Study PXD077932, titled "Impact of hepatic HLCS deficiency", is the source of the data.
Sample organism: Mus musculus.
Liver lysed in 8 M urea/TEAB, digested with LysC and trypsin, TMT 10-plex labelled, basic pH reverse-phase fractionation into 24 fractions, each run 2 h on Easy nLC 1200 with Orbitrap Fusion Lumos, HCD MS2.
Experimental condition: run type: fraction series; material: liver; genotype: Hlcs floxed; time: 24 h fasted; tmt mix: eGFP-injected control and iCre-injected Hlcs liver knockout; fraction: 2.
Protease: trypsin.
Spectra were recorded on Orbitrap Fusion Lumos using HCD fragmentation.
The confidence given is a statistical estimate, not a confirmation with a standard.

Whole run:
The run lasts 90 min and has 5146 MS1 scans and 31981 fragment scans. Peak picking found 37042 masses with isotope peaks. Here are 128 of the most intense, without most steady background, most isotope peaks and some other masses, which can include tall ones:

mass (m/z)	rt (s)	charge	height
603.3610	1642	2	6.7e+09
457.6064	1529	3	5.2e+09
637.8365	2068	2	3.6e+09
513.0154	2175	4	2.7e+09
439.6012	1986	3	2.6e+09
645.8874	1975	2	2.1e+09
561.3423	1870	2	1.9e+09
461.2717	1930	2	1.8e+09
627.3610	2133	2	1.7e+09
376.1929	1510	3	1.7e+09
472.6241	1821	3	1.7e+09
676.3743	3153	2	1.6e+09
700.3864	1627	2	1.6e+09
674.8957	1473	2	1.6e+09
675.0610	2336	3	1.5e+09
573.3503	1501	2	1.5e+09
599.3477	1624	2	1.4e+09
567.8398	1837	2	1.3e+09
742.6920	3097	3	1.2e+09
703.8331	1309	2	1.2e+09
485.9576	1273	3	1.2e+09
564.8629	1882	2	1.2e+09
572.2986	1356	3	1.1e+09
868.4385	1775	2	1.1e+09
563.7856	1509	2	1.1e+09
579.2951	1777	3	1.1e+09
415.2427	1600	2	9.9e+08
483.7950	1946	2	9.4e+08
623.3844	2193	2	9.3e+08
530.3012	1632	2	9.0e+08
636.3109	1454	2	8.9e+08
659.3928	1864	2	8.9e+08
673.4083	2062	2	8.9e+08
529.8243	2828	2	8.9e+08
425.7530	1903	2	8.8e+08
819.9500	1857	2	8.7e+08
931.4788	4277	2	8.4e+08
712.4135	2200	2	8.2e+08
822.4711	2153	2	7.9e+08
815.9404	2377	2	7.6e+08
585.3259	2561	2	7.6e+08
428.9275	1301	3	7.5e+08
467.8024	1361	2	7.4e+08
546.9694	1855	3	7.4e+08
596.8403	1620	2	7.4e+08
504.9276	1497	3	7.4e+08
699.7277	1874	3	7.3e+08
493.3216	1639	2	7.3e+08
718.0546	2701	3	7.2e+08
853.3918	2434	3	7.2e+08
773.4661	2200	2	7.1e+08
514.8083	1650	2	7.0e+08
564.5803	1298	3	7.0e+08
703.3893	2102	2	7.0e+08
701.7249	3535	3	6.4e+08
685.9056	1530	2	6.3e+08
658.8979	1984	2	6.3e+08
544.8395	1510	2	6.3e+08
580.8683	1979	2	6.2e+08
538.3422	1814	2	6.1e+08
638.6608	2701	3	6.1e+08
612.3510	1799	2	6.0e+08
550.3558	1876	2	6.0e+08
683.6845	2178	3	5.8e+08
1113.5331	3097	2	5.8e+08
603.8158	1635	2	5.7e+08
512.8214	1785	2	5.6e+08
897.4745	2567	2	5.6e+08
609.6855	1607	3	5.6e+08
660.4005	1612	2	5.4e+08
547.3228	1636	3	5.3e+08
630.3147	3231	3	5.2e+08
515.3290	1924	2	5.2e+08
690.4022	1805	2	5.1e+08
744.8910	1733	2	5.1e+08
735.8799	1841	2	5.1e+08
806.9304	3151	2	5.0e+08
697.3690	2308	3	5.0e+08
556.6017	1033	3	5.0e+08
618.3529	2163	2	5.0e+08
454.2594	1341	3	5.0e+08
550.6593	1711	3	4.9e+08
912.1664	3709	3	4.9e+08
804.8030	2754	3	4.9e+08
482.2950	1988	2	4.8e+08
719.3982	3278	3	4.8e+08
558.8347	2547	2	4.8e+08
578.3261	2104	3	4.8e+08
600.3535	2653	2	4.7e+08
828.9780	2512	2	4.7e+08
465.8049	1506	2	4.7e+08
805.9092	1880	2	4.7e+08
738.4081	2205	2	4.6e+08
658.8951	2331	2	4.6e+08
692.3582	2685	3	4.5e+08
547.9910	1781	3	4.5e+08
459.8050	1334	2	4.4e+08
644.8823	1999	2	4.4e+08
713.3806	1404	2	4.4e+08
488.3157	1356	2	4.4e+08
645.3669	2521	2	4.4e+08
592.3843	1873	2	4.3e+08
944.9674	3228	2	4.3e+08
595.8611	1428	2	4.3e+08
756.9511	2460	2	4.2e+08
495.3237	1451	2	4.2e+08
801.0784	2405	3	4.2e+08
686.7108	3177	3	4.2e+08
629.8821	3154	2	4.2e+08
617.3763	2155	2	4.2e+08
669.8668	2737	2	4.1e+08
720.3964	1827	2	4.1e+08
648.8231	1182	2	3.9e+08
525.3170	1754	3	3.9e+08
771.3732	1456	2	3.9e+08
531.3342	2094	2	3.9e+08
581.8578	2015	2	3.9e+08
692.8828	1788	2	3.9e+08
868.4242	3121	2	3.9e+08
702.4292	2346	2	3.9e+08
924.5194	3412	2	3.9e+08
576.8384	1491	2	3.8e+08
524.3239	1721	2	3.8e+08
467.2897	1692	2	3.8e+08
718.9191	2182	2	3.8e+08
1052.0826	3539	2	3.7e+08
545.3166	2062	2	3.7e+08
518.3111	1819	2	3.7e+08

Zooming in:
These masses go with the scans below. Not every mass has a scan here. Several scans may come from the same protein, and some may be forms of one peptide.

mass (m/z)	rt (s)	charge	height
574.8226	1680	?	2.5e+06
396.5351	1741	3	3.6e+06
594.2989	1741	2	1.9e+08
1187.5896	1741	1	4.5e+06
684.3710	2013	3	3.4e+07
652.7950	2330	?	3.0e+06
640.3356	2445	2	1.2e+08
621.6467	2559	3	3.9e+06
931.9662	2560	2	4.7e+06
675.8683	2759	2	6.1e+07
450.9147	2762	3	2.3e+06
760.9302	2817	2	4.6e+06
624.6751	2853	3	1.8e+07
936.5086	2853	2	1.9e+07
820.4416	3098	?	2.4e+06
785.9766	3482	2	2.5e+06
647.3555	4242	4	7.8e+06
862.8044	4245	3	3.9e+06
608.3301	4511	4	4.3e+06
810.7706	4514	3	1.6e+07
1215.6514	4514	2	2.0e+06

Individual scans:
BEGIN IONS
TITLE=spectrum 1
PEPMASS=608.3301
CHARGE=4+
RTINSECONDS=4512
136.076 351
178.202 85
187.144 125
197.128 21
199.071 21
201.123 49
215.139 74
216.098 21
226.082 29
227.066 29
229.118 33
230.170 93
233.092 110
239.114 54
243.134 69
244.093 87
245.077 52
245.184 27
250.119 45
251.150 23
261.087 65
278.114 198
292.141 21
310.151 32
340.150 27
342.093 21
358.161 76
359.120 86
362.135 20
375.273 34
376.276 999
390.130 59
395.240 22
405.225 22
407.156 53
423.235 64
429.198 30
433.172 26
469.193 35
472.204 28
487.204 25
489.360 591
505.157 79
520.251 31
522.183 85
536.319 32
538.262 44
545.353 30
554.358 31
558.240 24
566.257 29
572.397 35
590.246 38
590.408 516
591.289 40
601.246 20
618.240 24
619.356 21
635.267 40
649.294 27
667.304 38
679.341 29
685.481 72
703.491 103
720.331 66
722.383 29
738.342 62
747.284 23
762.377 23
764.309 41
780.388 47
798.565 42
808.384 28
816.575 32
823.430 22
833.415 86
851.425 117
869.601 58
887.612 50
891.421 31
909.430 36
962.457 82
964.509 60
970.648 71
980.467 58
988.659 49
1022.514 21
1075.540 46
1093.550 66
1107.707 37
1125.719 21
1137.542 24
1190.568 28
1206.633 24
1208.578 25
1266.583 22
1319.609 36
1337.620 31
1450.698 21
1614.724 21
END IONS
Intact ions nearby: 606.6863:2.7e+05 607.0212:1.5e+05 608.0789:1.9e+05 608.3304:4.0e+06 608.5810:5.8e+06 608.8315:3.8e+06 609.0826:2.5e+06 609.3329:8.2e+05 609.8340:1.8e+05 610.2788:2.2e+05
Assigned peaks: 136.076 [imm Y]; 187.144 [int(LT-28)]; 197.128 [int(LT-18)]; 201.123 [int(DL-28)]; 215.139 [int(LT)]; 216.098 [int(NE-28)]; 226.082 [int(NE-18)]; 227.066 [int(ED-18)]; 229.118 [int(DL)]; 230.170 [tag ion]; 239.114 [int(HT)]; 243.134 [int(LE)]; 244.093 [int(NE)]; 245.077 [int(ED)]; 245.184 [y2(2+)]; 250.119 [a2]; 251.150 [int(IH)]; 261.087 [b2-17]; 278.114 [b2]; 292.141 [int(HTA-18)]; 310.151 [int(HTA)]; 340.150 [int(EDL-18)]; 358.161 [int(EDL)]; 359.120 [int(NED)]; 376.276 [y1]; 390.130 [b3-17]; 407.156 [b3]; 423.235 [int(AIHT)]; 429.198 [int(LEDA)]; 472.204 [int(NEDL)]; 487.204 [int(EDLE)]; 489.360 [y2]; 505.157 [b4-17]; 522.183 [b4]; 554.358 [y8-18(2+)]; 572.397 [y3-18]; 590.408 [y3]; 618.240 [b5-17]; 635.267 [b5]; 685.481 [y4-18]; 703.491 [y4]; 747.284 [b6-17]; 764.309 [b6]; 798.565 [y5-18]; 816.575 [y5]; 869.601 [y6-18]; 887.612 [y6]; 970.648 [y7-18]; 988.659 [y7]; 1107.707 [y8-18]; 1125.719 [y8]; 1614.724 [b14]
Shortlist:
  YNEDLELEDAIHTAILTLK[TMT6plex], 99%
From: Proteasome subunit alpha type-2 (Psma2, P49722)

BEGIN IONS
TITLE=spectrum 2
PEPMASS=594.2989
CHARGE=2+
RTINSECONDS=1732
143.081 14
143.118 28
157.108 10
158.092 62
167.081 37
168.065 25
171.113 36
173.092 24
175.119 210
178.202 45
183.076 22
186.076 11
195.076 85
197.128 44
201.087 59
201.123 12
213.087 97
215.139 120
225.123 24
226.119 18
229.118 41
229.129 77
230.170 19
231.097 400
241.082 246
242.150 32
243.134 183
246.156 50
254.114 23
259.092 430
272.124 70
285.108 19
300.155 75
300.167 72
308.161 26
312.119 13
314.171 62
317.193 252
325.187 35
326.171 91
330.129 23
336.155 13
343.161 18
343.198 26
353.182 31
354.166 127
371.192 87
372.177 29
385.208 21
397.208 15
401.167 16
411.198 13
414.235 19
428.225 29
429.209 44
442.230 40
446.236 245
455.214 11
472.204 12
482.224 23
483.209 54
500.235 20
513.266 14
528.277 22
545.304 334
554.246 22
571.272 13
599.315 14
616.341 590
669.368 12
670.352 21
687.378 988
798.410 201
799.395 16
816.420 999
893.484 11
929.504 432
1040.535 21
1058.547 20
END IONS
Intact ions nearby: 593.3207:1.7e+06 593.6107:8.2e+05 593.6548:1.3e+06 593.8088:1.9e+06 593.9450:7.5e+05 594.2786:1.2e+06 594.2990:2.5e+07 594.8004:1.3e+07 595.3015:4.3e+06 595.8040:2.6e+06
Assigned peaks: 143.081 [int(AA)]; 143.118 [int(AV-28)]; 157.108 [y1-18]; 158.092 [y1-17]; 171.113 [int(AV)]; 173.092 [int(EA-28)]; 175.119 [y1]; 183.076 [int(EA-18)]; 201.087 [int(EA)]; 201.123 [int(VE-28)]; 215.139 [int(EI-28)]; 225.123 [int(EI-18)]; 229.118 [int(VE)]; 229.129 [y2-17]; 231.097 [a2]; 241.082 [b2-18]; 242.150 [int(AAV)]; 243.134 [int(EI)]; 246.156 [y2]; 254.114 [int(EAA-18)]; 259.092 [b2]; 272.124 [int(EAA)]; 300.155 [int(AVE)]; 300.167 [y3-17]; 314.171 [int(IEA)]; 317.193 [y3]; 354.166 [b3-18]; 371.192 [int(EAAV)]; 372.177 [b3]; 385.208 [int(IEAA)]; 428.225 [y4-18]; 429.209 [y4-17]; 446.236 [y4]; 483.209 [b4-18]; 528.277 [y5-17]; 545.304 [y5]; 554.246 [b5-18]; 599.315 [y6-17]; 616.341 [y6]; 669.368 [y7-18]; 670.352 [y7-17]; 687.378 [y7]; 798.410 [y8-18]; 799.395 [y8-17]; 816.420 [y8]; 929.504 [y9]; 1040.535 [y10-18]; 1058.547 [y10]
Shortlist:
  EEIEAAVEAAR, 99%
From: 2-aminomuconic semialdehyde dehydrogenase (Aldh8a1, Q8BH00)

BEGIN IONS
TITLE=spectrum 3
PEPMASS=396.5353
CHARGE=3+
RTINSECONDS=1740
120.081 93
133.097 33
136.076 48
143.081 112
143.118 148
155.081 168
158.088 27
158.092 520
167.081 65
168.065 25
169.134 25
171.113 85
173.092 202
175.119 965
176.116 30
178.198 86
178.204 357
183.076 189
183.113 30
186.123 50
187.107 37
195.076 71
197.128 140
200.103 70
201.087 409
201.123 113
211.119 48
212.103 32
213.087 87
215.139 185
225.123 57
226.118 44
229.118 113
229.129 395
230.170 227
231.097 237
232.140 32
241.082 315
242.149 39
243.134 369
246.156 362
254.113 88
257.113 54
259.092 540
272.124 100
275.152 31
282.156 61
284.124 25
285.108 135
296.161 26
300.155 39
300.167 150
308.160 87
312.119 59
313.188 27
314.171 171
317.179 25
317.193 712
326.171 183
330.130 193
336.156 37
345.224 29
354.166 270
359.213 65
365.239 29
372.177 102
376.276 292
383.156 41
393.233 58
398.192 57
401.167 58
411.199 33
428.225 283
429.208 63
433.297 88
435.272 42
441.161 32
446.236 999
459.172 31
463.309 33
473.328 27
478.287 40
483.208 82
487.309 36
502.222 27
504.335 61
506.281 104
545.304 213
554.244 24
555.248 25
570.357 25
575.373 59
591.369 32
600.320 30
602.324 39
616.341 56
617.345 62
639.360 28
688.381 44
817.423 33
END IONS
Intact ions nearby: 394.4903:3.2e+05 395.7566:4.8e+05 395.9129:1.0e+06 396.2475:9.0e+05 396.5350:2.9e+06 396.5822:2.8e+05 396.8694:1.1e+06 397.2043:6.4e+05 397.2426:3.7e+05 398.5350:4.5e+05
Same neutral mass as scan 2, at another charge and at about the same time. Shared peaks include that scan's b2, b3, y1, y2, y3, y4, y5 and y6.
Assigned peaks: 143.081 [int(AA)]; 143.118 [int(AV-28)]; 158.092 [y1-17]; 171.113 [int(AV)]; 173.092 [int(EA-28)]; 175.119 [y1]; 183.076 [int(EA-18)]; 201.087 [int(EA)]; 201.123 [int(VE-28)]; 215.139 [int(EI-28)]; 225.123 [int(EI-18)]; 229.118 [int(VE)]; 229.129 [y2-17]; 231.097 [a2]; 241.082 [b2-18]; 242.149 [int(AAV)]; 243.134 [int(EI)]; 246.156 [y2]; 254.113 [int(EAA-18)]; 259.092 [b2]; 272.124 [int(EAA)]; 296.161 [int(IEA-18)]; 300.155 [int(AVE)]; 300.167 [y3-17]; 314.171 [int(IEA)]; 317.193 [y3]; 354.166 [b3-18]; 372.177 [b3]; 428.225 [y4-18]; 429.208 [y4-17]; 446.236 [y4]; 483.208 [b4-18]; 545.304 [y5]; 554.244 [b5-18]; 616.341 [y6]
Shortlist:
  EEIEAAVEAAR, 99%
From: 2-aminomuconic semialdehyde dehydrogenase (Aldh8a1, Q8BH00)

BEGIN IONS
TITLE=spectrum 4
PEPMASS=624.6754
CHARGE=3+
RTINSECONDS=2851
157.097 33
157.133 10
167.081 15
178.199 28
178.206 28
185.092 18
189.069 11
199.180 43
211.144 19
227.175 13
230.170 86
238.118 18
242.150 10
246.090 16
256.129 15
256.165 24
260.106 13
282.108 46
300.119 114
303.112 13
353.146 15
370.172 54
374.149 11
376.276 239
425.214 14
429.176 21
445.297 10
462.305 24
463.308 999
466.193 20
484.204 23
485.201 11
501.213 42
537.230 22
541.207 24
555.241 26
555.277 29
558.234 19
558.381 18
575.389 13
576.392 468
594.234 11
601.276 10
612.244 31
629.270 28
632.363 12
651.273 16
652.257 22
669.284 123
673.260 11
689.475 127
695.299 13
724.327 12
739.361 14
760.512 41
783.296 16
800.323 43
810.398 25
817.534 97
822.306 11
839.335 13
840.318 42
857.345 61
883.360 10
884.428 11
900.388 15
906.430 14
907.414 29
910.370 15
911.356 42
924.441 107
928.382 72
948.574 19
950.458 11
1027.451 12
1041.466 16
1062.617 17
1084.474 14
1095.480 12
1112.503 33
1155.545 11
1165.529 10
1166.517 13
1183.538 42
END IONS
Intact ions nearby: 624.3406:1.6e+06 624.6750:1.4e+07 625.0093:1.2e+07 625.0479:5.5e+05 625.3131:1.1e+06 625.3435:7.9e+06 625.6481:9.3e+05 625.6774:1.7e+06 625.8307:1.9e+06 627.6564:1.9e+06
Assigned peaks: 157.097 [b2]; 167.081 [int(PS-18)]; 185.092 [int(PS)]; 189.069 [int(MG)]; 199.180 [int(LI-28)]; 227.175 [int(LI)]; 230.170 [tag ion]; 238.118 [int(PSA-18)]; 242.150 [int(GAL)]; 246.090 [int(NM)]; 256.129 [int(PSA)]; 256.165 [b3]; 260.106 [int(MGA)]; 282.108 [int(PSD-18)]; 300.119 [int(PSD)]; 303.112 [int(NMG)]; 370.172 [int(PSAN)]; 374.149 [int(ANMG)]; 376.276 [y1]; 445.297 [y2-18]; 463.308 [y2]; 484.204 [int(PSDPS)]; 501.213 [int(PSANM)]; 555.241 [int(PSDPSA)]; 555.277 [b6]; 558.234 [int(PSANMG)]; 558.381 [y3-18]; 576.392 [y3]; 689.475 [y4]; 739.361 [b8]; 760.512 [y5]; 810.398 [b9]; 817.534 [y6]; 906.430 [b10-18]; 907.414 [b10-17]; 924.441 [b10]; 948.574 [y7]; 1062.617 [y8]; 1095.480 [b12-17]; 1112.503 [b12]; 1155.545 [a13]; 1165.529 [b13-18]; 1166.517 [b13-17]; 1183.538 [b13]
Shortlist:
  VGVPSDPSANMGALISK[TMT6plex], 99%
From: 2-aminomuconic semialdehyde dehydrogenase (Aldh8a1, Q8BH00)

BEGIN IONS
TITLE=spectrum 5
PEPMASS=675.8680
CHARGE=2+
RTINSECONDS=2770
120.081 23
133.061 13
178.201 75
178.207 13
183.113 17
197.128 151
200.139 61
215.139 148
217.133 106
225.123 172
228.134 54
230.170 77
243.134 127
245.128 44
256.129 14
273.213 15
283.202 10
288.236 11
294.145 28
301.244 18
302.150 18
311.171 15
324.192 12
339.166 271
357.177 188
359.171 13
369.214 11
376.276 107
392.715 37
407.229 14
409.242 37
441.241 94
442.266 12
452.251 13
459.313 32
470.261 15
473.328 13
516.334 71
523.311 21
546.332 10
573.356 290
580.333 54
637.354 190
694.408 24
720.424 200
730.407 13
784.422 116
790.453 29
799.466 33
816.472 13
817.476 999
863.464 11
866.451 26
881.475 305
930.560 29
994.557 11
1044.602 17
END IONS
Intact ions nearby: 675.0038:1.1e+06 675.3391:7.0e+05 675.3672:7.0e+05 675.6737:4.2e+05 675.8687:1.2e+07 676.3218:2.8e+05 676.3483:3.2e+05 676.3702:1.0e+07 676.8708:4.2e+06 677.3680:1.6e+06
Assigned peaks: 120.081 [imm F]; 200.139 [int(LN-28)]; 215.139 [a2]; 217.133 [int(PF-28)]; 225.123 [b2-18]; 228.134 [int(LN)]; 230.170 [tag ion]; 243.134 [b2]; 245.128 [int(PF)]; 302.150 [int(PFG)]; 339.166 [b3-18]; 357.177 [b3]; 359.171 [int(PFGG)]; 376.276 [y1]; 392.715 [y5(2+)]; 409.242 [y6-64(2+)]; 441.241 [y6(2+)]; 442.266 [a4]; 452.251 [b4-18]; 459.313 [y2-64]; 470.261 [b4]; 516.334 [y3-64]; 523.311 [y2]; 573.356 [y4-64]; 580.333 [y3]; 637.354 [y4]; 720.424 [y5-64]; 784.422 [y5]; 817.476 [y6-64]; 881.475 [y6]; 930.560 [y7-64]; 994.557 [y7]; 1044.602 [y8-64]
Shortlist:
  ELNLPFGGM[Oxidation]K[TMT6plex], 99%
From: 2-aminomuconic semialdehyde dehydrogenase (Aldh8a1, Q8BH00)

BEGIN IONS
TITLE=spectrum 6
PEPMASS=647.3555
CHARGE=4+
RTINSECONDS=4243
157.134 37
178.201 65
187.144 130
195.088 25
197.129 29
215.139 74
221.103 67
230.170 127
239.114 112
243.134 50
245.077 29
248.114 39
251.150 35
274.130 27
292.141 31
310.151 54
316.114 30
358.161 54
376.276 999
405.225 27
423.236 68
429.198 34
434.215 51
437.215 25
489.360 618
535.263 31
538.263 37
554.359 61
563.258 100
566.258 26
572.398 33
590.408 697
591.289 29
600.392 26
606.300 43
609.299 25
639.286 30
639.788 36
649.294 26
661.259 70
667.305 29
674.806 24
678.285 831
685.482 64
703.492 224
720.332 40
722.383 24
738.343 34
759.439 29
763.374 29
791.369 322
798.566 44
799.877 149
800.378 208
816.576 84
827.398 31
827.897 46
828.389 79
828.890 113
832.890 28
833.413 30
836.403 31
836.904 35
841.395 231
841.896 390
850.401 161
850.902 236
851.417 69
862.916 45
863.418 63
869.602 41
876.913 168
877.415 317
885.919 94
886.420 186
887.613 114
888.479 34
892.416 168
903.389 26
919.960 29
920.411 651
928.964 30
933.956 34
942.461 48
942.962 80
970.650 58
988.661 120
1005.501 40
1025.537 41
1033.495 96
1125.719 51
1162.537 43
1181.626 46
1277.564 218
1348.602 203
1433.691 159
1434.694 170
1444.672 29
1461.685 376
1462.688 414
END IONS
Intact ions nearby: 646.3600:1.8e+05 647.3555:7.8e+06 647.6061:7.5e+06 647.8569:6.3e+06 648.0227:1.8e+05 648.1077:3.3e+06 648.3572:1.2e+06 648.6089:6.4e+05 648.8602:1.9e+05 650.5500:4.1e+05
Relative to scan 1, this peptide measures about 156.10 Da heavier. Recurring here: scan 1's y1, y2, y3, y4, y5, y6, y7 and y8. Moved by the same mass: that scan's b2 to 434.215 (b3 here), b3 to 563.258 (b4 here), b4 to 678.285 (b5 here), b5 to 791.369 (b6 here), b6 to 920.411 (b7 here).
Assigned peaks: 187.144 [int(LT-28)]; 197.129 [int(LT-18)]; 215.139 [int(LT)]; 221.103 [int(HT-18)]; 230.170 [tag ion]; 239.114 [int(HT)]; 243.134 [int(LE)]; 245.077 [int(ED)]; 251.150 [int(IH)]; 292.141 [int(HTA-18)]; 310.151 [int(HTA)]; 316.114 [int(EDA)]; 358.161 [int(EDL)]; 376.276 [y1]; 423.236 [int(AIHT)]; 429.198 [int(LEDA)]; 434.215 [b3]; 437.215 [int(DAIH)]; 489.360 [y2]; 535.263 [a4]; 554.359 [y8-18(2+)]; 563.258 [b4]; 572.398 [y3-18]; 590.408 [y3]; 639.286 [b10(2+)]; 639.788 [b10(2+) 13C]; 661.259 [b5-17]; 674.806 [b11(2+)]; 678.285 [b5]; 685.482 [y4-18]; 703.492 [y4]; 763.374 [a6]; 791.369 [b6]; 798.566 [y5-18]; 799.877 [b13(2+)]; 800.378 [b13(2+) 13C]; 816.576 [y5]; 841.395 [b14-18(2+)]; 841.896 [b14-18(2+) 13C]; 850.401 [b14(2+)]; 850.902 [b14(2+) 13C]; 869.602 [y6-18]; 876.913 [b15-18(2+)]; 877.415 [b15-18(2+) 13C]; 885.919 [b15(2+)]; 886.420 [b15(2+) 13C]; 887.613 [y6]; 892.416 [a7]; 903.389 [b7-17]; 920.411 [b7]; 933.956 [b16-17(2+)]; 942.461 [b16(2+)]; 942.962 [b16(2+) 13C]; 970.650 [y7-18]; 988.661 [y7]; 1005.501 [a8]; 1033.495 [b8]; 1125.719 [y8]; 1162.537 [b9]; 1277.564 [b10]; 1348.602 [b11]; 1433.691 [a12]; 1434.694 [a12 13C]; 1444.672 [b12-17]; 1461.685 [b12]; 1462.688 [b12 13C]
Shortlist:
  RYNEDLELEDAIHTAILTLK[TMT6plex], 99%
From: Proteasome subunit alpha type-2 (Psma2, P49722)

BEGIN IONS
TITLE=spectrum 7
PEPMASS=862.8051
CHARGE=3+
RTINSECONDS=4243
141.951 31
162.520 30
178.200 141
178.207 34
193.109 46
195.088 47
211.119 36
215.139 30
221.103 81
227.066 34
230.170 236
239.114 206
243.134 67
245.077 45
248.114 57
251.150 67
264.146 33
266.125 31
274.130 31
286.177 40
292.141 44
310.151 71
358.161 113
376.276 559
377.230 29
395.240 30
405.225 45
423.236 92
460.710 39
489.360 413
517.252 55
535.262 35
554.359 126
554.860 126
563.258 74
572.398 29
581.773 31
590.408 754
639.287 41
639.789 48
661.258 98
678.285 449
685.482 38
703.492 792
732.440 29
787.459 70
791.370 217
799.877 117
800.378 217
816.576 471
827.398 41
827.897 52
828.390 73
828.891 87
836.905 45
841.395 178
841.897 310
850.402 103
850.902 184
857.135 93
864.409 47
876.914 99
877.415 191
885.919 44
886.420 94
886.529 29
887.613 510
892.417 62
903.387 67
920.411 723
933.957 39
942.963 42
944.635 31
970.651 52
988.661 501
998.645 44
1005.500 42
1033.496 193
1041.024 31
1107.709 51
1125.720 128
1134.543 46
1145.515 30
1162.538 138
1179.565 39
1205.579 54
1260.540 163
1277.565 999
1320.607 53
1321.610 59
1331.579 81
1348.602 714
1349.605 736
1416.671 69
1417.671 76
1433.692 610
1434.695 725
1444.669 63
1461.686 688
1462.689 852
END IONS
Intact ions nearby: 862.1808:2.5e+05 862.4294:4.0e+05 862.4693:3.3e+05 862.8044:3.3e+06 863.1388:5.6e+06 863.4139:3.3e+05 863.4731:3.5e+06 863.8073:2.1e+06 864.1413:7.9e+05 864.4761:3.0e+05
Same neutral mass as scan 6, in a different charge state and at about the same time. Shared peaks include scan 6's y1, y2, y3, y4, y5, y6, y7 and y8.
Assigned peaks: 211.119 [int(HT-28)]; 215.139 [int(LT)]; 221.103 [int(HT-18)]; 227.066 [int(ED-18)]; 230.170 [tag ion]; 239.114 [int(HT)]; 243.134 [int(LE)]; 245.077 [int(ED)]; 251.150 [int(IH)]; 286.177 [int(TAI)]; 292.141 [int(HTA-18)]; 310.151 [int(HTA)]; 358.161 [int(EDL)]; 376.276 [y1]; 423.236 [int(AIHT)]; 460.710 [b7(2+)]; 489.360 [y2]; 517.252 [b8(2+)]; 535.262 [a4]; 554.359 [y8-18(2+)]; 554.860 [y8-18(2+) 13C]; 563.258 [b4]; 572.398 [y3-18]; 581.773 [b9(2+)]; 590.408 [y3]; 639.287 [b10(2+)]; 639.789 [b10(2+) 13C]; 661.258 [b5-17]; 678.285 [b5]; 685.482 [y4-18]; 703.492 [y4]; 791.370 [b6]; 799.877 [b13(2+)]; 800.378 [b13(2+) 13C]; 816.576 [y5]; 841.395 [b14-18(2+)]; 841.897 [b14-18(2+) 13C]; 850.402 [b14(2+)]; 850.902 [b14(2+) 13C]; 857.135 [precursor-17(3+)]; 876.914 [b15-18(2+)]; 877.415 [b15-18(2+) 13C]; 885.919 [b15(2+)]; 887.613 [y6]; 892.417 [a7]; 903.387 [b7-17]; 920.411 [b7]; 933.957 [b16-17(2+)]; 970.651 [y7-18]; 988.661 [y7]; 1005.500 [a8]; 1033.496 [b8]; 1107.709 [y8-18]; 1125.720 [y8]; 1134.543 [a9]; 1145.515 [b9-17]; 1162.538 [b9]; 1260.540 [b10-17]; 1277.565 [b10]; 1320.607 [a11]; 1321.610 [a11 13C]; 1331.579 [b11-17]; 1348.602 [b11]; 1349.605 [b11 13C]; 1433.692 [a12]; 1434.695 [a12 13C]; 1444.669 [b12-17]; 1461.686 [b12]; 1462.689 [b12 13C]
Shortlist:
  RYNEDLELEDAIHTAILTLK[TMT6plex], 99%
From: Proteasome subunit alpha type-2 (Psma2, P49722)

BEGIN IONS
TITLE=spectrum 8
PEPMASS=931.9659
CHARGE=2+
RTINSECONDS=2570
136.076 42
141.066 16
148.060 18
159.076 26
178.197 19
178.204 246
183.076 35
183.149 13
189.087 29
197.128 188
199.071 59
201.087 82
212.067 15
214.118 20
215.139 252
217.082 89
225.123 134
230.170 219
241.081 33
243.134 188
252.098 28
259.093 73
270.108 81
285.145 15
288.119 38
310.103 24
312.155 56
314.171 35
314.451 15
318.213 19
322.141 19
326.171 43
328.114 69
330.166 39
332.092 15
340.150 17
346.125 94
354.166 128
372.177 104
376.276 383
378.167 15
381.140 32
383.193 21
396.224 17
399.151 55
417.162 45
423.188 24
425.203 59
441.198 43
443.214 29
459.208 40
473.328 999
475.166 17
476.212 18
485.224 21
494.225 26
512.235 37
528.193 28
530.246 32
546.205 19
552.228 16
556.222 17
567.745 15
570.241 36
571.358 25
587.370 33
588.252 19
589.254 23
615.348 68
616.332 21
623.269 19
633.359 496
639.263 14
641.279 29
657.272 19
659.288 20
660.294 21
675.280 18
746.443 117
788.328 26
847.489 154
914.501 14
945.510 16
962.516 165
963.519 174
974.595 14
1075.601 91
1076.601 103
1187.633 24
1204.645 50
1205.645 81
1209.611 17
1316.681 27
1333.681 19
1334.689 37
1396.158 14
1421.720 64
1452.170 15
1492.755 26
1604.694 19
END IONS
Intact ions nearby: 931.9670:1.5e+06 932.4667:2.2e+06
Assigned peaks: 141.066 [int(AS-18)]; 159.076 [int(AS)]; 183.076 [int(EA-18)]; 189.087 [int(SE-28)]; 199.071 [int(SE-18)]; 201.087 [int(EA)]; 215.139 [a2]; 217.082 [int(SE)]; 225.123 [b2-18]; 230.170 [tag ion]; 241.081 [int(EE-18)]; 243.134 [b2]; 259.093 [int(EE)]; 270.108 [int(EAS-18)]; 288.119 [int(EAS)]; 312.155 [int(LDT-18)]; 314.171 [int(LEA)]; 328.114 [int(SEE-18)]; 330.166 [int(LDT)]; 346.125 [int(SEE)]; 354.166 [b3-18]; 372.177 [b3]; 376.276 [y1]; 417.162 [int(EASE)]; 425.203 [b4-18]; 443.214 [b4]; 459.208 [int(SEEL)]; 473.328 [y2]; 512.235 [b5-18]; 530.246 [b5]; 615.348 [y3-18]; 616.332 [y3-17]; 633.359 [y3]; 641.279 [b6-18]; 659.288 [b6]; 746.443 [y4]; 788.328 [b7]; 847.489 [y5]; 962.516 [y6]; 963.519 [y6 13C]; 1075.601 [y7]; 1076.601 [y7 13C]; 1204.645 [y8]; 1333.681 [y9]
Shortlist:
  ELEASEELDTIC[Carbamidomethyl]PK[TMT6plex], 99%
From: Glutaredoxin-3 (Glrx3, Q9CQM9)

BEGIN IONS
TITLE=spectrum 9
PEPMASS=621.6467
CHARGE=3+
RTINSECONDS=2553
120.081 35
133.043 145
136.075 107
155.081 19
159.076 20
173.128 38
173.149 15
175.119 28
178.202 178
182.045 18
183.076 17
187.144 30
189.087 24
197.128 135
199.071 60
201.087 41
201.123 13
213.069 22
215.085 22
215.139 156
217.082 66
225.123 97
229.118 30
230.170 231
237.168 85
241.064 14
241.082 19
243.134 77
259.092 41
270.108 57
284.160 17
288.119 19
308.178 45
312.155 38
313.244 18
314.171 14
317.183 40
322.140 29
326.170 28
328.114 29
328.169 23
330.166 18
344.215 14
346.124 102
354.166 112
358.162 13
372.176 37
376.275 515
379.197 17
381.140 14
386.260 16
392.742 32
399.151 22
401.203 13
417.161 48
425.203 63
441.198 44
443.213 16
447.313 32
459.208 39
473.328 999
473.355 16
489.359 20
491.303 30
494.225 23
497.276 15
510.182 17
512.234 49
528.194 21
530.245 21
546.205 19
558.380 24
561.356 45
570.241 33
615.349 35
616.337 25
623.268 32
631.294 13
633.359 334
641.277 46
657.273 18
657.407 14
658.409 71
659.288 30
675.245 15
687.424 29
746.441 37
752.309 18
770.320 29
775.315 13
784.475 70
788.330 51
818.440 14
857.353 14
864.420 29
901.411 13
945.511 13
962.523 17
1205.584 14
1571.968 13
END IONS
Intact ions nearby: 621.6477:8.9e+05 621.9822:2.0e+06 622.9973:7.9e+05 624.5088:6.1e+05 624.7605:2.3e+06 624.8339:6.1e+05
The same neutral mass as scan 8, at another charge and at about the same time. The peaks in common include scan 8's b5, b6, b7, y1, y2, y3, y4 and y6.
Assigned peaks: 133.043 [imm C(cam)]; 159.076 [int(AS)]; 183.076 [int(EA-18)]; 189.087 [int(SE-28)]; 199.071 [int(SE-18)]; 201.087 [int(EA)]; 201.123 [int(LD-28)]; 215.139 [a2]; 217.082 [int(SE)]; 225.123 [b2-18]; 229.118 [int(LD)]; 230.170 [tag ion]; 237.168 [y2(2+)]; 241.082 [int(EE-18)]; 243.134 [b2]; 259.092 [int(EE)]; 270.108 [int(EAS-18)]; 288.119 [int(EAS)]; 312.155 [int(LDT-18)]; 314.171 [int(LEA)]; 317.183 [y3(2+)]; 328.114 [int(SEE-18)]; 330.166 [int(LDT)]; 346.124 [int(SEE)]; 354.166 [b3-18]; 358.162 [int(ELD)]; 372.176 [b3]; 376.275 [y1]; 401.203 [int(LEAS)]; 417.161 [int(EASE)]; 425.203 [b4-18]; 443.213 [b4]; 459.208 [int(SEEL)]; 473.328 [y2]; 512.234 [b5-18]; 530.245 [b5]; 615.349 [y3-18]; 616.337 [y3-17]; 631.294 [a6]; 633.359 [y3]; 641.277 [b6-18]; 659.288 [b6]; 746.441 [y4]; 770.320 [b7-18]; 788.330 [b7]; 901.411 [b8]; 962.523 [y6]
Shortlist:
  ELEASEELDTIC[Carbamidomethyl]PK[TMT6plex], 99%
From: Glutaredoxin-3 (Glrx3, Q9CQM9)

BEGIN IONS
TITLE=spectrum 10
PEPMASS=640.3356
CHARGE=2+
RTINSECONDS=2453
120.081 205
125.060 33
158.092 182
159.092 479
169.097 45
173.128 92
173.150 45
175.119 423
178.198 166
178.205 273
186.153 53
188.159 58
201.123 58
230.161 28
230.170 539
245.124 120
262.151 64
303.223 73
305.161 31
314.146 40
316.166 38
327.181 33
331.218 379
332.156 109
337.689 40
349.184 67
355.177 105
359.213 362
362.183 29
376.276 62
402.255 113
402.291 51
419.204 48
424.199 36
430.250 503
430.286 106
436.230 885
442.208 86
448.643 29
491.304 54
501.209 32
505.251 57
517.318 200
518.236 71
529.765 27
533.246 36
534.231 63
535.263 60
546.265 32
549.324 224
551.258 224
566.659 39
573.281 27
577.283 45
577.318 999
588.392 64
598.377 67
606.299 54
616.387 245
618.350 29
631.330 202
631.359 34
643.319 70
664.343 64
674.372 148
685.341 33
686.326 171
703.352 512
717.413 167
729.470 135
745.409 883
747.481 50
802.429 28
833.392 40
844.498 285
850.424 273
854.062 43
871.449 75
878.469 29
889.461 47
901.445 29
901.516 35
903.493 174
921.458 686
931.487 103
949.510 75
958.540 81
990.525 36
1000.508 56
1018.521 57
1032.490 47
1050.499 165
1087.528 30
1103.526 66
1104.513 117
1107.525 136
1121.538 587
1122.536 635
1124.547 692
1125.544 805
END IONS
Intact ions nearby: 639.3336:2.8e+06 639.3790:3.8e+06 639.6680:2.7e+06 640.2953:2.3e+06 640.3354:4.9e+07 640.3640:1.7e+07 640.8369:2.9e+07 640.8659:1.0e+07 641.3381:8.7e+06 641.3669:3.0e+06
Assigned peaks: 120.081 [imm F]; 158.092 [y1-17]; 159.092 [imm W]; 169.097 [int(PA)]; 175.119 [y1]; 230.170 [tag ion]; 245.124 [y2-17]; 262.151 [y2]; 316.166 [int(AFP)]; 331.218 [a1]; 332.156 [y3-17]; 349.184 [y3]; 355.177 [int(PAW)]; 359.213 [b1]; 402.255 [a2]; 430.250 [b2]; 442.208 [int(PAWS)]; 518.236 [y4-17]; 535.263 [y4]; 549.324 [a3]; 577.318 [b3]; 606.299 [y5]; 631.330 [precursor-18(2+)]; 674.372 [b4]; 685.341 [y6-18]; 686.326 [y6-17]; 703.352 [y6]; 717.413 [a5]; 745.409 [b5]; 833.392 [y7-17]; 850.424 [y7]; 903.493 [a6]; 921.458 [y8]; 931.487 [b6]; 990.525 [a7]; 1000.508 [b7-18]; 1018.521 [b7]
Shortlist:
  [TMT6plex]-EAFPAWSSR, 99%
From: 2-aminomuconic semialdehyde dehydrogenase (Aldh8a1, Q8BH00)

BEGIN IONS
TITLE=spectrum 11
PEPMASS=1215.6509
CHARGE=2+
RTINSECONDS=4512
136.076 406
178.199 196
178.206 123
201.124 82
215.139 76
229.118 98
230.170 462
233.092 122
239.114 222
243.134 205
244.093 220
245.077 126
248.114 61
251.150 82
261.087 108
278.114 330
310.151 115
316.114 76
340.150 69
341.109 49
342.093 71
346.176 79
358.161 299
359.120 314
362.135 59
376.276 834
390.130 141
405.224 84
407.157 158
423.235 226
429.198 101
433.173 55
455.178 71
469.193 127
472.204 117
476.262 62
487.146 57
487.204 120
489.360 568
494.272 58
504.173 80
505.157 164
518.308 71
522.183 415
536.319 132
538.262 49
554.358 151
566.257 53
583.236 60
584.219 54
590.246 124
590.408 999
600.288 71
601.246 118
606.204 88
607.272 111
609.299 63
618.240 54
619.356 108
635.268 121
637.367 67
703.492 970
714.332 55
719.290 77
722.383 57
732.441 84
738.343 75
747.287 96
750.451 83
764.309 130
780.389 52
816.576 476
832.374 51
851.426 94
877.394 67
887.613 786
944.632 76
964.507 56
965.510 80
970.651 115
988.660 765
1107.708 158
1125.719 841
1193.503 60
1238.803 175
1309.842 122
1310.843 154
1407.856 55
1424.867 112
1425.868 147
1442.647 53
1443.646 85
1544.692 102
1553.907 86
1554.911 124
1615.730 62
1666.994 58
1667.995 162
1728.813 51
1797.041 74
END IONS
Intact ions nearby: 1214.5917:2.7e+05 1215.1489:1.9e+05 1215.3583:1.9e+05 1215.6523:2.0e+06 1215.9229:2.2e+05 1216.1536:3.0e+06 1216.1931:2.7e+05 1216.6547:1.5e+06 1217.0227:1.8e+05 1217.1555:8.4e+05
The same neutral mass as scan 1, in a different charge state and at about the same time. Shared peaks include scan 1's y1, y2, y3, y4, y5, y6, y7 and y8.
Assigned peaks: 136.076 [imm Y]; 201.124 [int(DL-28)]; 215.139 [int(LT)]; 229.118 [int(DL)]; 230.170 [tag ion]; 239.114 [int(HT)]; 243.134 [int(LE)]; 244.093 [int(NE)]; 245.077 [int(ED)]; 251.150 [int(IH)]; 261.087 [b2-17]; 278.114 [b2]; 310.151 [int(HTA)]; 316.114 [int(EDA)]; 340.150 [int(EDL-18)]; 341.109 [int(NED-18)]; 358.161 [int(EDL)]; 359.120 [int(NED)]; 376.276 [y1]; 390.130 [b3-17]; 407.157 [b3]; 423.235 [int(AIHT)]; 429.198 [int(LEDA)]; 472.204 [int(NEDL)]; 487.204 [int(EDLE)]; 489.360 [y2]; 504.173 [b4-18]; 505.157 [b4-17]; 522.183 [b4]; 590.408 [y3]; 607.272 [a5]; 618.240 [b5-17]; 635.268 [b5]; 703.492 [y4]; 747.287 [b6-17]; 764.309 [b6]; 816.576 [y5]; 877.394 [b7]; 887.613 [y6]; 970.651 [y7-18]; 988.660 [y7]; 1107.708 [y8-18]; 1125.719 [y8]; 1238.803 [y9]; 1309.842 [y10]; 1310.843 [y10 13C]; 1424.867 [y11]; 1425.868 [y11 13C]; 1442.647 [b12]; 1443.646 [b12 13C]; 1553.907 [y12]; 1554.911 [y12 13C]; 1666.994 [y13]
Shortlist:
  YNEDLELEDAIHTAILTLK[TMT6plex], 99%
From: Proteasome subunit alpha type-2 (Psma2, P49722)

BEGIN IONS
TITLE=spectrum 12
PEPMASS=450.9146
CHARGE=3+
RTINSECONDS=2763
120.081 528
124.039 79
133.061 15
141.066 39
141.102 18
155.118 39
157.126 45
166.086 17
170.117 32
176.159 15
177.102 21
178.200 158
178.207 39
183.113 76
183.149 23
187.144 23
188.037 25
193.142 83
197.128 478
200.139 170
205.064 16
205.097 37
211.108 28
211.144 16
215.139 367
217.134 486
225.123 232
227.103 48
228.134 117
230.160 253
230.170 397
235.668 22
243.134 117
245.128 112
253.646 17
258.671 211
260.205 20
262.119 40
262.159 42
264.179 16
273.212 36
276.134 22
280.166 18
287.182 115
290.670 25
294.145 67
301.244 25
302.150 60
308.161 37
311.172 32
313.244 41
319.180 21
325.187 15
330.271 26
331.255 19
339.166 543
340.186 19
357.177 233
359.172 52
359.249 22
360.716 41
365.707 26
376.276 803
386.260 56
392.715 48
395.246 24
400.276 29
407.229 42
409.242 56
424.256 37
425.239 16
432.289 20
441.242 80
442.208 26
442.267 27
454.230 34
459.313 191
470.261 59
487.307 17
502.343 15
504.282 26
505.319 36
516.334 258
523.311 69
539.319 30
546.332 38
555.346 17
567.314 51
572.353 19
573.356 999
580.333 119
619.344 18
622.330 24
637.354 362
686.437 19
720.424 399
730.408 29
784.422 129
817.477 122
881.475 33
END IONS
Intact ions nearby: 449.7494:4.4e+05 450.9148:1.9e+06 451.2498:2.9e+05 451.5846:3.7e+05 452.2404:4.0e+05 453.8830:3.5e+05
Same neutral mass as scan 5, in a different charge state and at about the same time. Recurring here: that scan's y1, y2, y3, y4, y5, y5(2+), y6 and y6(2+).
Assigned peaks: 120.081 [imm F]; 215.139 [a2]; 225.123 [b2-18]; 230.160 [y2-64(2+)]; 230.170 [tag ion]; 243.134 [b2]; 253.646 [y2-17(2+)]; 258.671 [y3-64(2+)]; 262.119 [int(FGG)]; 262.159 [y2(2+)]; 287.182 [y4-64(2+)]; 290.670 [y3(2+)]; 302.150 [int(PFG)]; 319.180 [y4(2+)]; 325.187 [int(NLP)]; 339.166 [b3-18]; 357.177 [b3]; 359.172 [int(PFGG)]; 359.249 [y1-17]; 360.716 [y5-64(2+)]; 376.276 [y1]; 392.715 [y5(2+)]; 409.242 [y6-64(2+)]; 441.242 [y6(2+)]; 442.267 [a4]; 459.313 [y2-64]; 470.261 [b4]; 516.334 [y3-64]; 523.311 [y2]; 539.319 [a5]; 567.314 [b5]; 573.356 [y4-64]; 580.333 [y3]; 619.344 [y4-18]; 637.354 [y4]; 720.424 [y5-64]; 784.422 [y5]; 817.477 [y6-64]; 881.475 [y6]
Shortlist:
  ELNLPFGGM[Oxidation]K[TMT6plex], 99%
From: 2-aminomuconic semialdehyde dehydrogenase (Aldh8a1, Q8BH00)

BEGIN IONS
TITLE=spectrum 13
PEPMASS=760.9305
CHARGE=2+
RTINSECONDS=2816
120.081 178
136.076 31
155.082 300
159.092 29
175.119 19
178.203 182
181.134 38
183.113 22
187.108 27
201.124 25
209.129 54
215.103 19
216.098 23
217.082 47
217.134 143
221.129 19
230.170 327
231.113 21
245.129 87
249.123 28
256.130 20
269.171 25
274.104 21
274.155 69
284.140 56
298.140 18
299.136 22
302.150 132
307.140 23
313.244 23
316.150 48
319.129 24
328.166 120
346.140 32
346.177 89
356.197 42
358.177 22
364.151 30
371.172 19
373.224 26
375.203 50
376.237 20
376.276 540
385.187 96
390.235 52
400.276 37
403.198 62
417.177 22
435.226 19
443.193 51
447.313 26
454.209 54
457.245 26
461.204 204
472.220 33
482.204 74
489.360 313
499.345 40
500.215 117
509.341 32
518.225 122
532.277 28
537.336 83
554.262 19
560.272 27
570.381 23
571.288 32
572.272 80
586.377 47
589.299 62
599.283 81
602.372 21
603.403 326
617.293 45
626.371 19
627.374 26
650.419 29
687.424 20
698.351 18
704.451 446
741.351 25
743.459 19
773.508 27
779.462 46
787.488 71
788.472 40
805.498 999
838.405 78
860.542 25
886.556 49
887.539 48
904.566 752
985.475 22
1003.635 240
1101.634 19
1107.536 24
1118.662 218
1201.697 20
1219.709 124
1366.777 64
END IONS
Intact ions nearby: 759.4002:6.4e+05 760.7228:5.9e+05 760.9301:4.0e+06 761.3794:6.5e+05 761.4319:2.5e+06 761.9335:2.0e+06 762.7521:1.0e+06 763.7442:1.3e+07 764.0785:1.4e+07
Assigned peaks: 120.081 [imm F]; 155.082 [b2]; 183.113 [int(VT-18)]; 187.108 [int(DV-28)]; 201.124 [int(VT)]; 215.103 [int(DV)]; 216.098 [int(TN)]; 217.082 [int(TD)]; 217.134 [int(PF-28)]; 221.129 [int(FT-28)]; 230.170 [tag ion]; 231.113 [int(FT-18)]; 245.129 [int(PF)]; 249.123 [int(FT)]; 274.155 [a3]; 284.140 [b3-18]; 298.140 [int(TDV-18)]; 302.150 [b3]; 316.150 [int(TDV)]; 328.166 [int(PFT-18)]; 346.140 [int(FTD-18)]; 346.177 [int(PFT)]; 364.151 [int(FTD)]; 375.203 [a4]; 376.276 [y1]; 385.187 [b4-18]; 403.198 [b4]; 461.204 [int(PFTD)]; 489.360 [y2]; 500.215 [b5-18]; 518.225 [b5]; 560.272 [int(PFTDV)]; 586.377 [y3-17]; 589.299 [a6]; 599.283 [b6-18]; 603.403 [y3]; 617.293 [b6]; 687.424 [y4-17]; 698.351 [b7-18]; 704.451 [y4]; 787.488 [y5-18]; 788.472 [y5-17]; 805.498 [y5]; 886.556 [y6-18]; 887.539 [y6-17]; 904.566 [y6]; 1003.635 [y7]; 1101.634 [y8-17]; 1118.662 [y8]; 1201.697 [y9-18]; 1219.709 [y9]; 1366.777 [y10]
Shortlist:
  GPFTDVVTTNLK[TMT6plex], 99%
From: Vesicle-associated membrane protein-associated protein A (Vapa, Q9WV55) (or a close relative)

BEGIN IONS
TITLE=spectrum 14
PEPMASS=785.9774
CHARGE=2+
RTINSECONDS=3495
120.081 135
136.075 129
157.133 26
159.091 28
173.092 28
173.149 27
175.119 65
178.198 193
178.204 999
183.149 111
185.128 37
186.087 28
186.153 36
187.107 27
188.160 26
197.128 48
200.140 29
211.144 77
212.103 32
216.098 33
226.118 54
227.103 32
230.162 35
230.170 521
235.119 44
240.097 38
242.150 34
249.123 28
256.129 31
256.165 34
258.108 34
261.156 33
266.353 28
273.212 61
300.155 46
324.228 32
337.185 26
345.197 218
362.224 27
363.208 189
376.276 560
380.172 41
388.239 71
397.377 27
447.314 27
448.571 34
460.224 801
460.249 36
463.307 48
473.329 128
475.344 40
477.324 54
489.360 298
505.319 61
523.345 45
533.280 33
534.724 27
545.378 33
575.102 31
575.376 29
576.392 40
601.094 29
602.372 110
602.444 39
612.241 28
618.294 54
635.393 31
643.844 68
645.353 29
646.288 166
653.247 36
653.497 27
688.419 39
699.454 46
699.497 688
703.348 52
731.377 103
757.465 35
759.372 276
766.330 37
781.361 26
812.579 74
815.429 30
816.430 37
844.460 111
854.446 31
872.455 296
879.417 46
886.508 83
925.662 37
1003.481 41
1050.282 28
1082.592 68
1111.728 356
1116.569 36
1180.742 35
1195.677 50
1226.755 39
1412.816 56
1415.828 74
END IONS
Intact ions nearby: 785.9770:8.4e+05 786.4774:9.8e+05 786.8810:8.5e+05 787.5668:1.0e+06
Assigned peaks: 183.149 [int(LP-28)]; 211.144 [int(LP)]; 230.170 [tag ion]; 300.155 [int(GEL)]; 324.228 [int(LLP)]; 345.197 [b1]; 376.276 [y1]; 460.224 [b2]; 489.360 [y2]; 602.444 [y3]; 618.294 [a4]; 646.288 [b4]; 699.497 [y4]; 731.377 [a5]; 759.372 [b5]; 812.579 [y5]; 844.460 [a6]; 854.446 [b6-18]; 872.455 [b6]; 925.662 [y6]; 1082.592 [b8]; 1111.728 [y8]; 1195.677 [b9]; 1226.755 [y9]
Shortlist:
  [TMT6plex]-DN[Deamidated]GELLPILK[TMT6plex], 99%
From: Glutaredoxin-3 (Glrx3, Q9CQM9)

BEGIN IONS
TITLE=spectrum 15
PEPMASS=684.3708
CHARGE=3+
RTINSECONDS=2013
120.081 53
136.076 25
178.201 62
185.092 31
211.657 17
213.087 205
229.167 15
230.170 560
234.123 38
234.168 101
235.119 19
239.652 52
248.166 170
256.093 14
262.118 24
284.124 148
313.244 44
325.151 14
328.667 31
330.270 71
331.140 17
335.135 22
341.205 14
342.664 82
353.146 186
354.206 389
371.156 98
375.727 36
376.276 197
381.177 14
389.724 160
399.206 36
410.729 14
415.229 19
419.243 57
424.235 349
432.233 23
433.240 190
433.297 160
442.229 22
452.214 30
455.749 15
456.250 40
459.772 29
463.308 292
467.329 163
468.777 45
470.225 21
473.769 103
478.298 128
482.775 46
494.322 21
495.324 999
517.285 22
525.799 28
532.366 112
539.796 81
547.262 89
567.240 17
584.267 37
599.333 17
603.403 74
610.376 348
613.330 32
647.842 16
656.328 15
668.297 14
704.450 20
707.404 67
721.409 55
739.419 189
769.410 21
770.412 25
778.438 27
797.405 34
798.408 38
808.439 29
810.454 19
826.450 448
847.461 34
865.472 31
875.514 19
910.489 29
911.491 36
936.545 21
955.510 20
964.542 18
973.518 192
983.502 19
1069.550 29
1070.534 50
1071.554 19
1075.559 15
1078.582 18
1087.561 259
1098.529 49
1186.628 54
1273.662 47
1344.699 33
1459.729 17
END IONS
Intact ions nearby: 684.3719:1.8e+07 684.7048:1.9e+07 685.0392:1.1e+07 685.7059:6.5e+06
Assigned peaks: 120.081 [imm F]; 185.092 [int(PD-28)]; 213.087 [int(PD)]; 230.170 [tag ion]; 234.123 [int(NF-28)]; 235.119 [int(HP)]; 239.652 [b2-17(2+)]; 248.166 [b2(2+)]; 262.118 [int(NF)]; 284.124 [int(PDA)]; 330.270 [a1]; 354.206 [b4(2+)]; 371.156 [int(PDAS)]; 376.276 [y1]; 389.724 [b5(2+)]; 424.235 [b6-18(2+)]; 433.240 [b6(2+)]; 463.308 [y2]; 467.329 [a2]; 470.225 [int(PDASV)]; 473.769 [b7-18(2+)]; 478.298 [b2-17]; 482.775 [b7(2+)]; 495.324 [b2]; 539.796 [b8(2+)]; 584.267 [int(PDASVN)]; 610.376 [y3]; 613.330 [b9(2+)]; 647.842 [b10-18(2+)]; 707.404 [b4]; 721.409 [y4-18]; 739.419 [y4]; 778.438 [b5]; 808.439 [y5-18]; 826.450 [y5]; 847.461 [b6-18]; 865.472 [b6]; 936.545 [a7]; 955.510 [y6-18]; 964.542 [b7]; 973.518 [y6]; 1069.550 [y7-18]; 1070.534 [y7-17]; 1078.582 [b8]; 1087.561 [y7]; 1186.628 [y8]; 1273.662 [y9]; 1344.699 [y10]; 1459.729 [y11]
Shortlist:
  [TMT6plex]-KHPDASVNFSEFSK[TMT6plex], 80%
  K[TMT6plex]HPDASVNFSEFSK[TMT6plex], 20%
From: High mobility group protein B1 (Hmgb1, P63158)

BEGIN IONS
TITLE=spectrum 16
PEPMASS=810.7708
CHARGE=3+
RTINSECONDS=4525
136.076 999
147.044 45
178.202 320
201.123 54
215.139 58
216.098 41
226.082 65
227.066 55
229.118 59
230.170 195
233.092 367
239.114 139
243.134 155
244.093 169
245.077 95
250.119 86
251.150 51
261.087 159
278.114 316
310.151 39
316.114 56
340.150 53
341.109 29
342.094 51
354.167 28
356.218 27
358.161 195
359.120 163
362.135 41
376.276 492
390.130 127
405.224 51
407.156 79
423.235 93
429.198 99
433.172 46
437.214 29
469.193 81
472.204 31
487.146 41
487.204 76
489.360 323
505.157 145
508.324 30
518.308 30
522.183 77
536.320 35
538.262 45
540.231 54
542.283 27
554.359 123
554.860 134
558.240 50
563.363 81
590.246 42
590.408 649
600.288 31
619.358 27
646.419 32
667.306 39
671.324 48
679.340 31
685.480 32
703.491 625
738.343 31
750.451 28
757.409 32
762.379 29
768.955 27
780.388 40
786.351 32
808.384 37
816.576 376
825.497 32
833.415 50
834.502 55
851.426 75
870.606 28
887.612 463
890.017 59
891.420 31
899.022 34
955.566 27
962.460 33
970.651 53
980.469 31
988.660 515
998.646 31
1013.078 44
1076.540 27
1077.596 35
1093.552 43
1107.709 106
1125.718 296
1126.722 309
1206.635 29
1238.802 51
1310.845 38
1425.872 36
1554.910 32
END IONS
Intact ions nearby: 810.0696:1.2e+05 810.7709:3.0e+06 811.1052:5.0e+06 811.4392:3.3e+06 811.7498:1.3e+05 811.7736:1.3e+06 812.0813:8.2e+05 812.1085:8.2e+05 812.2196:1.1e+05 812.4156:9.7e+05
Same neutral mass as scan 1, in a different charge state and at about the same time. Recurring here: that scan's y1, y2, y3, y4, y5, y6, y7 and y8.
Assigned peaks: 136.076 [imm Y]; 201.123 [int(DL-28)]; 215.139 [int(LT)]; 216.098 [int(NE-28)]; 226.082 [int(NE-18)]; 227.066 [int(ED-18)]; 229.118 [int(DL)]; 230.170 [tag ion]; 239.114 [int(HT)]; 243.134 [int(LE)]; 244.093 [int(NE)]; 245.077 [int(ED)]; 250.119 [a2]; 251.150 [int(IH)]; 261.087 [b2-17]; 278.114 [b2]; 310.151 [int(HTA)]; 316.114 [int(EDA)]; 340.150 [int(EDL-18)]; 341.109 [int(NED-18)]; 356.218 [int(LEL)]; 358.161 [int(EDL)]; 359.120 [int(NED)]; 376.276 [y1]; 390.130 [b3-17]; 407.156 [b3]; 423.235 [int(AIHT)]; 429.198 [int(LEDA)]; 437.214 [int(DAIH)]; 472.204 [int(NEDL)]; 487.204 [int(EDLE)]; 489.360 [y2]; 505.157 [b4-17]; 522.183 [b4]; 554.359 [y8-18(2+)]; 554.860 [y8-18(2+) 13C]; 563.363 [y8(2+)]; 590.408 [y3]; 646.419 [y10-18(2+)]; 685.480 [y4-18]; 703.491 [y4]; 816.576 [y5]; 887.612 [y6]; 890.017 [y14-17(2+)]; 970.651 [y7-18]; 988.660 [y7]; 1107.709 [y8-18]; 1125.718 [y8]; 1126.722 [y8 13C]; 1238.802 [y9]
Shortlist:
  YNEDLELEDAIHTAILTLK[TMT6plex], 99%
From: Proteasome subunit alpha type-2 (Psma2, P49722)

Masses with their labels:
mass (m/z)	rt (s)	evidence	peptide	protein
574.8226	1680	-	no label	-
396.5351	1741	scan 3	EEIEAAVEAAR	Aldh8a1
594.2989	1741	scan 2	EEIEAAVEAAR	Aldh8a1
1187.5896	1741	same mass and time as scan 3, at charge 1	EEIEAAVEAAR	Aldh8a1
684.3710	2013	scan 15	[TMT6plex]-KHPDASVNFSEFSK[TMT6plex] (site uncertain)	Hmgb1
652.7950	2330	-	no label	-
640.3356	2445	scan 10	[TMT6plex]-EAFPAWSSR	Aldh8a1
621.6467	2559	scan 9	ELEASEELDTIC[Carbamidomethyl]PK[TMT6plex]	Glrx3
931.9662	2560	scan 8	ELEASEELDTIC[Carbamidomethyl]PK[TMT6plex]	Glrx3
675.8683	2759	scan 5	ELNLPFGGM[Oxidation]K[TMT6plex]	Aldh8a1
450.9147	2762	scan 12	ELNLPFGGM[Oxidation]K[TMT6plex]	Aldh8a1
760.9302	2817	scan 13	GPFTDVVTTNLK[TMT6plex]	Vapa (or a close relative)
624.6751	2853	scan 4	VGVPSDPSANMGALISK[TMT6plex]	Aldh8a1
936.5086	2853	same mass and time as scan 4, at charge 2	VGVPSDPSANMGALISK[TMT6plex]	Aldh8a1
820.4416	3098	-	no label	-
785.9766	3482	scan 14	[TMT6plex]-DN[Deamidated]GELLPILK[TMT6plex]	Glrx3
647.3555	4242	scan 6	RYNEDLELEDAIHTAILTLK[TMT6plex]	Psma2
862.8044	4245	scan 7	RYNEDLELEDAIHTAILTLK[TMT6plex]	Psma2
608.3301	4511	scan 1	YNEDLELEDAIHTAILTLK[TMT6plex]	Psma2
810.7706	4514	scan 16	YNEDLELEDAIHTAILTLK[TMT6plex]	Psma2
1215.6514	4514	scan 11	YNEDLELEDAIHTAILTLK[TMT6plex]	Psma2

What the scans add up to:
- Scans 1, 6, 7, 11 and 16: 2 peptides of Proteasome subunit alpha type-2 (Psma2, P49722). These scans cover residues 177-196 of its 234 residues.
- Scans 2, 3, 4, 5, 10 and 12: 4 peptides of 2-aminomuconic semialdehyde dehydrogenase (Aldh8a1, Q8BH00). These scans cover residues 45-64, 316-332 and 452-461 of its 487 residues.
- Scans 8, 9 and 14: 2 peptides of Glutaredoxin-3 (Glrx3, Q9CQM9). These scans cover residues 220-233 and 325-334 of its 337 residues.